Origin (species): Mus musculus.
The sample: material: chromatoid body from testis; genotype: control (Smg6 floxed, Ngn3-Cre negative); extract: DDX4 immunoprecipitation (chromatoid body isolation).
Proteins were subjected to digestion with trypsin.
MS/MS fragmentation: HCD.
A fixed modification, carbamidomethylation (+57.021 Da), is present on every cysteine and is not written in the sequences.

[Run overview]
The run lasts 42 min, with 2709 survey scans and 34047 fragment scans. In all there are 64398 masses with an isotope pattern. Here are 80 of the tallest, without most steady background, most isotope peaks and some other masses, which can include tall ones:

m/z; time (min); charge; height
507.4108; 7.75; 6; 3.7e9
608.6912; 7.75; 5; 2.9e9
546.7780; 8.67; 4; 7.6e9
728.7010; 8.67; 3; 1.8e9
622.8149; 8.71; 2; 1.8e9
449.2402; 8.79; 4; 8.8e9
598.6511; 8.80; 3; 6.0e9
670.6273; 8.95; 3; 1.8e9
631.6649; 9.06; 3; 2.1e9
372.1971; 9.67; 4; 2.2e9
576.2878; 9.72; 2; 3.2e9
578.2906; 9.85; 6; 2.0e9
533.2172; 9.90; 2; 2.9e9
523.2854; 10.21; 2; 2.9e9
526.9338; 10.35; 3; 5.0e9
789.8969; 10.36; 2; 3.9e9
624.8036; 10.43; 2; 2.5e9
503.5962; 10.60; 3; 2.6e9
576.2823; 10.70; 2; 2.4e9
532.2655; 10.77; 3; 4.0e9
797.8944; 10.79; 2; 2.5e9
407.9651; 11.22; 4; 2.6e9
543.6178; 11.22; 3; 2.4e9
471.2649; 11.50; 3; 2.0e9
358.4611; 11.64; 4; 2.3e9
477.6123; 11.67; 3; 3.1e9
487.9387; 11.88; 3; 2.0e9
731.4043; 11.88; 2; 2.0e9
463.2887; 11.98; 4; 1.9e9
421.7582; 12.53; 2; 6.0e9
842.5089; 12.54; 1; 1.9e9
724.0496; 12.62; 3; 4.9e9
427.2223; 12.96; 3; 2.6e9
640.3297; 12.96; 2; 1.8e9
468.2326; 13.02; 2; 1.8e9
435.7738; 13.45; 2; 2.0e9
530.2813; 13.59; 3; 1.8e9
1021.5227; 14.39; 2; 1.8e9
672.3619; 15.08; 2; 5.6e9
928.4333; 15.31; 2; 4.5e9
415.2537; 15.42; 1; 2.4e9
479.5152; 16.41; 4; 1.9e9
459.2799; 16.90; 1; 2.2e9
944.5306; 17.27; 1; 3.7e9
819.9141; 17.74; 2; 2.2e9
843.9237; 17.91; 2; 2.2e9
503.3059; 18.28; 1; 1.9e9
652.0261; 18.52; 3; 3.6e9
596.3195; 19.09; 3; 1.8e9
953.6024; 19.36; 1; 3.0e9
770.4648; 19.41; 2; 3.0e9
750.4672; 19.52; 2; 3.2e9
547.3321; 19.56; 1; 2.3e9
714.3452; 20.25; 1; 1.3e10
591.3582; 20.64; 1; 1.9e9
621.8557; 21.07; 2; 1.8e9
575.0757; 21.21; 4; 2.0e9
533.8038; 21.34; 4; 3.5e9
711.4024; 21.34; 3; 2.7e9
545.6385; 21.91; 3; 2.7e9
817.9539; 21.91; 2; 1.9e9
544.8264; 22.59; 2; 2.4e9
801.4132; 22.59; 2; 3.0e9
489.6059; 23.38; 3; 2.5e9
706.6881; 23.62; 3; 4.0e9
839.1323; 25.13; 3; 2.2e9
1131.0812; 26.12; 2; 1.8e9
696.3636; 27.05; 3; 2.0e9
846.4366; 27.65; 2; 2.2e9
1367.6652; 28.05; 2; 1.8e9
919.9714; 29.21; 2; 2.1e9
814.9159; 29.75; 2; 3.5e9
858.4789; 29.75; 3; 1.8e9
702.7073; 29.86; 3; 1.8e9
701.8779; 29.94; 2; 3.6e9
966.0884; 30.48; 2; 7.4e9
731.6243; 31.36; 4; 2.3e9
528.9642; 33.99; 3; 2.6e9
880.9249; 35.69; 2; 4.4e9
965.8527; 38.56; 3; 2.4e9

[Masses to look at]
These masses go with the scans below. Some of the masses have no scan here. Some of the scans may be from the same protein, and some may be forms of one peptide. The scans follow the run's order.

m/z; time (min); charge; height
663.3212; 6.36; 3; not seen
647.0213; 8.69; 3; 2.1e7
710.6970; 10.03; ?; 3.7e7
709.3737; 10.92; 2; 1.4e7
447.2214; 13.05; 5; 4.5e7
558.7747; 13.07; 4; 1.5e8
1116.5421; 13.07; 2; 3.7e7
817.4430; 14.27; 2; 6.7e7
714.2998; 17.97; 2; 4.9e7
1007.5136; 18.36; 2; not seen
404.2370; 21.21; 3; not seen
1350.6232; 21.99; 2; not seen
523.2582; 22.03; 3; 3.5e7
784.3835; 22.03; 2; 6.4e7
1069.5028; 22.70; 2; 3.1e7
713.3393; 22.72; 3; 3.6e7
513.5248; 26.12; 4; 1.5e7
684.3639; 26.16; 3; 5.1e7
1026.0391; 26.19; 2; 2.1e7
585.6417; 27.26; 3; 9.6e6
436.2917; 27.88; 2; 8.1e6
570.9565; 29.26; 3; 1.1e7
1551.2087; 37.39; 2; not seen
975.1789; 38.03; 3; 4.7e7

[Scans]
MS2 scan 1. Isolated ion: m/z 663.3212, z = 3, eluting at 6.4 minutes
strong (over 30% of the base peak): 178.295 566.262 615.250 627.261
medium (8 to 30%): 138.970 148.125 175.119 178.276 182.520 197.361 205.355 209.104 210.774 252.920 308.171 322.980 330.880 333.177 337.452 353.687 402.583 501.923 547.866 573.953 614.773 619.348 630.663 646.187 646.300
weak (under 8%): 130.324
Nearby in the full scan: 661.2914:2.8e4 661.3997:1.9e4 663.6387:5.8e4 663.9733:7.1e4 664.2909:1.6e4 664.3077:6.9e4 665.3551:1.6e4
Fragment matches: none
Possible identities: unknown

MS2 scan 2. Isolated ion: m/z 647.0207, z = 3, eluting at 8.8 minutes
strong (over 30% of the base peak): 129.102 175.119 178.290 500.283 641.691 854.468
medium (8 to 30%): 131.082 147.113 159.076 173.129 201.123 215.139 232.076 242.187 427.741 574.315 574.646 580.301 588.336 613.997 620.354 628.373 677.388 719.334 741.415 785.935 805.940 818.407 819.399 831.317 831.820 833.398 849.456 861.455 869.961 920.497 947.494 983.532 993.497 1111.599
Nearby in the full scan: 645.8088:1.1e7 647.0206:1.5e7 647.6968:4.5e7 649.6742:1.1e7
Fragment matches: 175.12 y1, 500.28 y4, 628.37 y5, 854.47 y7, 427.74 y7(2+), 983.53 y8, 1111.60 y9, 620.35 y10(2+), 741.42 y12(2+), 805.94 y13(2+), 869.96 y14(2+), 920.50 y15(2+), 614.00 y15(3+), 201.12 b2, 861.46 y14-17(2+), 173.13 a2
Possible identities:
- VTQEEIKKEPEKPIDR: 0.99
Source protein: Histone deacetylase complex subunit SAP18 (Sap18, O55128)

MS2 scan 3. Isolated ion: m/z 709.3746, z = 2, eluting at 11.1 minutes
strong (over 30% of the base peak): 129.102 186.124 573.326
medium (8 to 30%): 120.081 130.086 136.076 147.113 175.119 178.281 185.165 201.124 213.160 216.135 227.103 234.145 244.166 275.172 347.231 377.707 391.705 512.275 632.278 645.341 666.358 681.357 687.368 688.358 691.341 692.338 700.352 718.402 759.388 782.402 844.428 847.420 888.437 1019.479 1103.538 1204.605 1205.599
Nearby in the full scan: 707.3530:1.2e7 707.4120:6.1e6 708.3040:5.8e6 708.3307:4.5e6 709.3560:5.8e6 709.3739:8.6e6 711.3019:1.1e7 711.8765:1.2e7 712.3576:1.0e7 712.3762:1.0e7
Fragment matches: 147.11 y1, 234.15 y2, 347.23 y3, 573.33 y5, 688.36 y6, 759.39 y7, 888.44 y8, 1019.48 y9, 1204.61 y11, 213.16 b2, 844.43 b8, 129.10 y1-18, 130.09 y1-17, 216.14 y2-18, 185.17 a2, 700.35 prec-17(2+), 1205.60 y11 13C
Possible identities:
- IVGKMEADPELSK at M+1: 0.99
Source protein: U5 small nuclear ribonucleoprotein 200 kDa helicase (Snrnp200, Q6P4T2)

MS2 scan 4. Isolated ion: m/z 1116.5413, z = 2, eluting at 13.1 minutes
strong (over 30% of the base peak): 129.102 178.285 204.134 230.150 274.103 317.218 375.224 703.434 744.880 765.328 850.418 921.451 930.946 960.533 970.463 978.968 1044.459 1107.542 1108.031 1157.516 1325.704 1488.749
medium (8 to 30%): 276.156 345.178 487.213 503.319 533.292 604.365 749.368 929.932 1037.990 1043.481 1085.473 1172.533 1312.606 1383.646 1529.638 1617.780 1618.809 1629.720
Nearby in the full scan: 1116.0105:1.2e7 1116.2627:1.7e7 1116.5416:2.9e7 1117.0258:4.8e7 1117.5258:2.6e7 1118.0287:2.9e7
Fragment matches: 276.16 y2, 375.22 y3, 503.32 y4, 604.37 y5, 703.43 y6, 960.53 y9, 1325.70 y12, 930.95 y16(2+), 487.21 b4, 1157.52 b9, 1529.64 b13, 765.33 b13(2+), 978.97 b17(2+), 1043.48 b18(2+), 129.10 y1-18, 970.46 b17-17(2+), 1107.54 prec-18(2+), 1108.03 prec-17(2+), 230.15 internal TK
Possible identities:
- NKEDQYEHLDAADVTKVEK: 0.99
Source protein: Heat shock 70 kDa protein 4 (Hspa4, Q61316)
Looks chimeric with: SADVGGEEPKDQVATSESELGK/2 at m/z 1117.03, with 204.13 y2, 274.10 b3, 317.22 y3, 533.29 y5, 749.37 y7, 850.42 y8, 921.45 y9, 1085.47 b11, 1312.61 b13, 1488.75 y14

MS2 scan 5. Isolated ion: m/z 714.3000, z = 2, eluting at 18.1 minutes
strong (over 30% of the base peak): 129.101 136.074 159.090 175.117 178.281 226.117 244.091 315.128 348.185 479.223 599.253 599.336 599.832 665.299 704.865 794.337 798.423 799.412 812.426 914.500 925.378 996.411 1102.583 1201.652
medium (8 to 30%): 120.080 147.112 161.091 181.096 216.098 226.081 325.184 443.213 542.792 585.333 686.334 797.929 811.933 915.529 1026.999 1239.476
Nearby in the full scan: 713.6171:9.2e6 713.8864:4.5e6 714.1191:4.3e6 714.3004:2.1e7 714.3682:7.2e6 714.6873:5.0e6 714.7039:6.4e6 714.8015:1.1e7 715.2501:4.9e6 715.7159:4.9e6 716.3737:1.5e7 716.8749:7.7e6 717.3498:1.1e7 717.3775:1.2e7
Fragment matches: 147.11 y1, 348.19 y3, 479.22 y4, 665.30 y5, 794.34 y6, 925.38 y7, 996.41 y8, 1239.48 y10, 129.10 y1-18, 161.09 a2, 315.13 internal NEA, 159.09 Imm-W
Possible identities:
- STNEAMEWMNSK: 0.99
Source protein: Heat shock 70 kDa protein 4 (Hspa4, Q61316)

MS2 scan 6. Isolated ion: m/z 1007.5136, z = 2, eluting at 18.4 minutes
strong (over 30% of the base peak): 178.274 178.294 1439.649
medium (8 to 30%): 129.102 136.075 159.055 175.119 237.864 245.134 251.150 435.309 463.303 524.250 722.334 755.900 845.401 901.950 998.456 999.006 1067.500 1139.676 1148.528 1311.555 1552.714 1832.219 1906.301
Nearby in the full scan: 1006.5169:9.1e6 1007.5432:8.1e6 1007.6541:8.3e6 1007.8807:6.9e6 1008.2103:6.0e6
Fragment matches: none
Possible identities: unidentified

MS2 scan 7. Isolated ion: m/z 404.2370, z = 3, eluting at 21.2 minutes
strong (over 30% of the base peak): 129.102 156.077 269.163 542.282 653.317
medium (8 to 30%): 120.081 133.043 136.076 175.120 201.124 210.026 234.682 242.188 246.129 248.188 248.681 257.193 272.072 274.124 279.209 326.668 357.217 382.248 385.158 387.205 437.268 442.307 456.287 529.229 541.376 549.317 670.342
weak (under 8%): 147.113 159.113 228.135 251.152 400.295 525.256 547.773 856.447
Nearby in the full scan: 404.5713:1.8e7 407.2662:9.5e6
Fragment matches: 156.08 y1, 269.16 y2, 382.25 y3, 542.28 y4, 670.34 y5, 856.45 y7, 549.32 y9(2+), 242.19 b2, 442.31 b4, 541.38 b5, 251.15 y2-18, 653.32 y5-17, 201.12 internal LS, 228.14 internal VQ, 246.13 internal CL-28, 274.12 internal CL, 133.04 Imm-C(cam)
Possible identities:
- LKLSVQCLLH: 0.99
Source protein: Glutathione S-transferase theta-3 (Gstt3, Q99L20)

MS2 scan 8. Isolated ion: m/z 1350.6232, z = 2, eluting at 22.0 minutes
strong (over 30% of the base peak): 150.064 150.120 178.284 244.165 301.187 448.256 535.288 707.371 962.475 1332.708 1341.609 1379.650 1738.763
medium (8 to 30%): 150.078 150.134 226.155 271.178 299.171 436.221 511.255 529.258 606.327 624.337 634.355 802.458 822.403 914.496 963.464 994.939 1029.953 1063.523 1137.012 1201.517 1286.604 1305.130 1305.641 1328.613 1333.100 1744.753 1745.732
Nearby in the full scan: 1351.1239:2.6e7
Fragment matches: 244.17 y2, 301.19 y3, 448.26 y4, 535.29 y5, 634.36 y6, 962.48 y9, 1063.52 y10, 1379.65 y12, 1744.75 y15, 1029.95 y18(2+), 1137.01 y20(2+), 1286.60 y23(2+), 299.17 b4, 529.26 b6, 1738.76 b16, 226.16 y2-18, 511.26 b6-18, 624.34 b7-18, 271.18 a4, 1341.61 prec-18(2+)
Possible identities:
- AGGIETIANEYSDRCTPACVSFGPK: 0.99
Source protein: Heat shock 70 kDa protein 4 (Hspa4, Q61316)

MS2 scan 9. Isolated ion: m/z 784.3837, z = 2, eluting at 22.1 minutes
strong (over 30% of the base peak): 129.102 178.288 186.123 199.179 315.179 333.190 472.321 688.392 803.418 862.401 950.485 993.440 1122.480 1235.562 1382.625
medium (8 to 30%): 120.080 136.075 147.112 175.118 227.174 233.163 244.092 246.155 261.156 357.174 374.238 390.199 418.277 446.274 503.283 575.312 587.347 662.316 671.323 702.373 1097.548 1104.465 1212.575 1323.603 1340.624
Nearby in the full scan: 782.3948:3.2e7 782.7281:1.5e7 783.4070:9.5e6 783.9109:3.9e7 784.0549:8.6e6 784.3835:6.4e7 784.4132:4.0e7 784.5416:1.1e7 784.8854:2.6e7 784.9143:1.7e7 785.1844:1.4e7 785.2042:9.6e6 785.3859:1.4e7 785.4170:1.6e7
Fragment matches: 175.12 y1, 246.16 y2, 472.32 y4, 587.35 y5, 702.37 y6, 862.40 y7, 993.44 y8, 1122.48 y9, 1235.56 y10, 1382.63 y11, 186.12 b2, 333.19 b3, 446.27 b4, 575.31 b5, 1104.47 y9-18, 315.18 b3-18, 418.28 a4, 199.18 internal LL-28, 227.17 internal LL, 233.16 internal FL-28, 261.16 internal FL, 390.20 internal FLE, 120.08 Imm-F
Possible identities:
- GKFLEMCDDLLAR: 0.99
Source protein: Heat shock 70 kDa protein 4 (Hspa4, Q61316)

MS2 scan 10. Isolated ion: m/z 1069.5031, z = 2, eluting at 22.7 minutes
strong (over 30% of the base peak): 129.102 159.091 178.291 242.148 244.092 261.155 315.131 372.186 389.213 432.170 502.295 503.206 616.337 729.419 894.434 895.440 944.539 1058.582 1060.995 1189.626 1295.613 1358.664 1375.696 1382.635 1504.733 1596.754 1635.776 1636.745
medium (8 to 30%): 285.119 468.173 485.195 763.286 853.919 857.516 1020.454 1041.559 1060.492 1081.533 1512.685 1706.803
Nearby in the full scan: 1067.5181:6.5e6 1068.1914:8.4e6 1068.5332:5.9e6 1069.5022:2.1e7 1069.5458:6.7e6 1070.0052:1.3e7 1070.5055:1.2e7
Against scan 5, the neutral mass is about 710.41 Da heavier. Shifted by that mass: scan 5's y1 to 857.52 (y7 here), y3 to 1058.58 (y9 here), y4 to 1189.63 (y10 here), y5 to 1375.70 (y11 here), y6 to 1504.73 (y12 here).
Fragment matches: 261.16 y2, 389.21 y3, 502.30 y4, 616.34 y5, 729.42 y6, 857.52 y7, 944.54 y8, 1058.58 y9, 1189.63 y10, 1375.70 y11, 1504.73 y12, 1635.78 y13, 1706.80 y14, 853.92 y14(2+), 432.17 b4, 503.21 b5, 763.29 b7, 129.10 y1-18, 372.19 y3-17, 1041.56 y9-17, 1358.66 y11-17, 285.12 b3-18, 485.20 b5-18, 1060.49 prec-18(2+), 1061.00 prec-17(2+), 242.15 internal LQ, 244.09 internal NE, 159.09 Imm-W
Possible identities:
- STNEAMEWMNSKLNLQNK: 0.99
Source protein: Heat shock 70 kDa protein 4 (Hspa4, Q61316)

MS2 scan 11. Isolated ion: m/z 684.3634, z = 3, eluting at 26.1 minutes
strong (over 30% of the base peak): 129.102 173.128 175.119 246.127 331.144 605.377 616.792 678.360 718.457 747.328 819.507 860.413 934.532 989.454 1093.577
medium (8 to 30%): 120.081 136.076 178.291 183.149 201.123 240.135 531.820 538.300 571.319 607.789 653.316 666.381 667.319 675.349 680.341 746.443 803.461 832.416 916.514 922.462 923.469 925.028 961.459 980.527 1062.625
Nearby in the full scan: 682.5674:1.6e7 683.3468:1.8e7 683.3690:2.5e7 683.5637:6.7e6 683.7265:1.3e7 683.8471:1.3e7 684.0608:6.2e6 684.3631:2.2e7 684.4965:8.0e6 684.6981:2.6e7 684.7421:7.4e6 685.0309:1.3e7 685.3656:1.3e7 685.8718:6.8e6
Fragment matches: 175.12 y1, 605.38 y5, 718.46 y6, 819.51 y7, 934.53 y8, 1062.63 y9, 531.82 y9(2+), 747.33 b6, 860.41 b7, 989.45 b8, 616.79 b10(2+), 667.32 b11(2+), 916.51 y8-18, 607.79 b10-18(2+), 832.42 a7, 961.46 a8, 678.36 prec-18(3+), 120.08 Imm-F
Possible identities:
- AIRDMCLEKDTLGLFLR: 0.99
Source protein: U5 small nuclear ribonucleoprotein 200 kDa helicase (Snrnp200, Q6P4T2)

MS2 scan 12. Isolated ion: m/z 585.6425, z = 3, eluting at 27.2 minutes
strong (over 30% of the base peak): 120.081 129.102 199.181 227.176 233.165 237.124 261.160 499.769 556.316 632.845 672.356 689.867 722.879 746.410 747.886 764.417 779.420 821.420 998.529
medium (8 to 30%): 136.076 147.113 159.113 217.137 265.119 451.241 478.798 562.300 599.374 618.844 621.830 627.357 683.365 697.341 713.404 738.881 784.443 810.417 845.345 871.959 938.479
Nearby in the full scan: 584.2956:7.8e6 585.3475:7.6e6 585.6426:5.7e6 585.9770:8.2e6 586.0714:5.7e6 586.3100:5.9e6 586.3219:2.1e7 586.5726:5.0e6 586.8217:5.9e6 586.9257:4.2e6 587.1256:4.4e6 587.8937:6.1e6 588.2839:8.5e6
Fragment matches: 147.11 y1, 697.34 y5, 810.42 y6, 938.48 y7, 562.30 y9(2+), 618.84 y10(2+), 683.37 y11(2+), 747.89 y12(2+), 821.42 y13(2+), 261.16 b2, 129.10 y1-18, 738.88 y12-18(2+), 233.17 a2, 120.08 Imm-F, 136.08 Imm-Y
Possible identities:
- LFEELGKQIQQYMK: 0.99
Source protein: Heat shock 70 kDa protein 4 (Hspa4, Q61316)

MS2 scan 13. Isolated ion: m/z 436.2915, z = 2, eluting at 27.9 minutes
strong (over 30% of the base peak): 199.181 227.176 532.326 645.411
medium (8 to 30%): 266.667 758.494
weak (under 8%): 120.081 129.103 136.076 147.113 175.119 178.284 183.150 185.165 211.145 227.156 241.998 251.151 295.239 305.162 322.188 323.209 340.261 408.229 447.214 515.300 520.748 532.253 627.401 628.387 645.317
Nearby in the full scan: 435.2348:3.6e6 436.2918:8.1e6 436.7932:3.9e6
Fragment matches: 175.12 y1, 322.19 y2, 532.33 y4, 266.67 y4(2+), 645.41 y5, 323.21 y5(2+), 758.49 y6, 227.18 b2, 340.26 b3, 305.16 y2-17, 515.30 y4-17, 628.39 y5-17, 199.18 a2, 183.15 internal LP-28, 211.15 internal LP, 120.08 Imm-F
Possible identities:
- LLLPLFR: 0.75
- something unlisted: 0.25
Source protein: N-terminal Xaa-Pro-Lys N-methyltransferase 1 (Ntmt1, Q8R2U4) (or a close relative), if the peptide is right

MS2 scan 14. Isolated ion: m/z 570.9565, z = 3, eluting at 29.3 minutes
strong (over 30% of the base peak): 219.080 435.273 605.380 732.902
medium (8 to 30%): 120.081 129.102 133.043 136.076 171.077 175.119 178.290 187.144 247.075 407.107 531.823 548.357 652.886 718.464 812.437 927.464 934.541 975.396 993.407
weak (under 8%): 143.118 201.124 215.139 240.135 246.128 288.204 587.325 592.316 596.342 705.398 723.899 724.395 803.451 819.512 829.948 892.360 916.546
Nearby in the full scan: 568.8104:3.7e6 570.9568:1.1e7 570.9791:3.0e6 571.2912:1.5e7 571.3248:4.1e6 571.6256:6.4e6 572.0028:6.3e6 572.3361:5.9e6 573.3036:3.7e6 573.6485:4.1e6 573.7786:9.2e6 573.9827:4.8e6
Against scan 11, this peptide measures about 340.22 Da lighter. Shared peaks include that scan's y1, y5, y6, y7, y8 and y9(2+). Shifted by that mass: scan 11's b6 to 407.11 (b3 here).
Fragment matches: 175.12 y1, 288.20 y2, 435.27 y3, 548.36 y4, 605.38 y5, 718.46 y6, 819.51 y7, 934.54 y8, 531.82 y9(2+), 596.34 y10(2+), 652.89 y11(2+), 732.90 y12(2+), 247.08 b2, 407.11 b3, 892.36 b7, 993.41 b8, 723.90 y12-18(2+), 975.40 b8-18, 219.08 a2, 187.14 internal TL-28, 215.14 internal TL, 120.08 Imm-F, 133.04 Imm-C(cam), 724.40 y12-18(2+) 13C
Possible identities:
- DMCLEKDTLGLFLR: 0.99
Source protein: U5 small nuclear ribonucleoprotein 200 kDa helicase (Snrnp200, Q6P4T2)

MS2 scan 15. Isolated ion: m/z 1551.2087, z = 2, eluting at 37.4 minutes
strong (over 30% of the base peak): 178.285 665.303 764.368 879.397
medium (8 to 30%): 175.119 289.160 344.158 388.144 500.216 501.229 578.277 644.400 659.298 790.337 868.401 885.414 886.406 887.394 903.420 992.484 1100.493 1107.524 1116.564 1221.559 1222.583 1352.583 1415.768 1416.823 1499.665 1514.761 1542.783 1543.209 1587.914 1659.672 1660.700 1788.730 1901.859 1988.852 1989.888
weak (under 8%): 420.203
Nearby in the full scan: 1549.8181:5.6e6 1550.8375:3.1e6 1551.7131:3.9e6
Fragment matches: 175.12 y1, 289.16 y2, 420.20 y3, 578.28 y5, 665.30 y6, 764.37 y7, 879.40 y8, 992.48 y9, 1107.52 y10, 1221.56 y11, 1352.58 y12, 1499.67 y13, 1659.67 y14, 1788.73 y15, 1988.85 y17, 790.34 b8, 903.42 b9, 500.22 b5-17, 885.41 b9-18, 886.41 b9-17, 344.16 internal SANA, 388.14 internal NASD
Possible identities:
- LMSANASDLPLSIECFMNDIDVSGTMNR: 0.99
Source protein: Heat shock 70 kDa protein 4 (Hspa4, Q61316)

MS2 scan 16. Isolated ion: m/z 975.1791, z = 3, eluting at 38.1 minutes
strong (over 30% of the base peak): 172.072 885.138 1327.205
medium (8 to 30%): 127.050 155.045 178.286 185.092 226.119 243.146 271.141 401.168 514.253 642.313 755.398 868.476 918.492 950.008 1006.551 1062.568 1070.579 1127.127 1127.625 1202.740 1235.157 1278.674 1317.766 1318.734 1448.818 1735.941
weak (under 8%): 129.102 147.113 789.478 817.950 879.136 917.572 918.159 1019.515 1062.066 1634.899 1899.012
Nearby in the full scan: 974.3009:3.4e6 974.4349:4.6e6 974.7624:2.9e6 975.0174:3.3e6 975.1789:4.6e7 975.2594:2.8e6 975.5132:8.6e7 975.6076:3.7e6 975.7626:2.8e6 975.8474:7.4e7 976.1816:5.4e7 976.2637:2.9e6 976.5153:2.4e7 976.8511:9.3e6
Fragment matches: 147.11 y1, 789.48 y7, 917.57 y8, 1202.74 y11, 1317.77 y12, 1448.82 y13, 1634.90 y14, 817.95 y14(2+), 1735.94 y15, 868.48 y15(2+), 1899.01 y16, 950.01 y16(2+), 1006.55 y17(2+), 1070.58 y18(2+), 1127.13 y19(2+), 1235.16 y21(2+), 1278.67 y22(2+), 1327.21 y23(2+), 885.14 y23(3+), 918.16 y24(3+), 172.07 b2, 271.14 b3, 129.10 y1-18, 1062.07 y18-17(2+), 155.05 b2-17, 243.15 a3, 185.09 internal PS, 401.17 internal PSSE, 514.25 internal PSSEL, 642.31 internal PSSELQ, 918.49 y24(3+) 13C, 1062.57 y18-17(2+) 13C, 1127.63 y19(2+) 13C
Possible identities:
- GNVPSSELQIYTWMDATLKELTSLVK: 0.99
Source protein: Histone deacetylase complex subunit SAP18 (Sap18, O55128)

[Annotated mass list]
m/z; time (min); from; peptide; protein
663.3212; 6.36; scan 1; not assigned; -
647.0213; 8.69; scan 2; VTQEEIKKEPEKPIDR; Sap18
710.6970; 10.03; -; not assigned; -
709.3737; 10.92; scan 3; IVGKMEADPELSK at M+1; Snrnp200
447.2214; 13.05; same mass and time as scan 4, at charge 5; NKEDQYEHLDAADVTKVEK; Hspa4
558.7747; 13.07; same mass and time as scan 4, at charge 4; NKEDQYEHLDAADVTKVEK; Hspa4
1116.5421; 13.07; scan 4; NKEDQYEHLDAADVTKVEK; Hspa4
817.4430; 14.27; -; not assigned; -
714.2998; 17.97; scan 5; STNEAMEWMNSK; Hspa4
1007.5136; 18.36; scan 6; not assigned; -
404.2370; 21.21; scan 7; LKLSVQCLLH; Gstt3
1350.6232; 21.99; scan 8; AGGIETIANEYSDRCTPACVSFGPK; Hspa4
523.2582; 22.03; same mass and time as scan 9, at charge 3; GKFLEMCDDLLAR; Hspa4
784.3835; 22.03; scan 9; GKFLEMCDDLLAR; Hspa4
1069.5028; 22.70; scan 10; STNEAMEWMNSKLNLQNK; Hspa4
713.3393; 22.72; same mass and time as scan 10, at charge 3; STNEAMEWMNSKLNLQNK; Hspa4
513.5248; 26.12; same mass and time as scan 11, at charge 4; AIRDMCLEKDTLGLFLR; Snrnp200
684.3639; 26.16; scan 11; AIRDMCLEKDTLGLFLR; Snrnp200
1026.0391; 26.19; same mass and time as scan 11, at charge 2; AIRDMCLEKDTLGLFLR; Snrnp200
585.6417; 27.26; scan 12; LFEELGKQIQQYMK; Hspa4
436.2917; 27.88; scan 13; LLLPLFR (uncertain); Ntmt1 (or a close relative), if the peptide is right
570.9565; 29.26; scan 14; DMCLEKDTLGLFLR; Snrnp200
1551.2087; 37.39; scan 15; LMSANASDLPLSIECFMNDIDVSGTMNR; Hspa4
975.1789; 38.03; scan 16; GNVPSSELQIYTWMDATLKELTSLVK; Sap18

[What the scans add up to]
- Scans 2 and 16: 2 peptides of Histone deacetylase complex subunit SAP18 (Sap18, O55128). These scans cover residues 7-22 and 49-74 of its 153 residues.
- Scans 3, 11 and 14: 3 peptides of U5 small nuclear ribonucleoprotein 200 kDa helicase (Snrnp200, Q6P4T2). These scans cover residues 346-358 and 737-753 of its 2136 residues.
- Scans 4, 5, 8, 9, 10, 12 and 15: 7 peptides of Heat shock 70 kDa protein 4 (Hspa4, Q61316). These scans cover residues 20-44, 276-316, 699-712 and 719-755 of its 841 residues.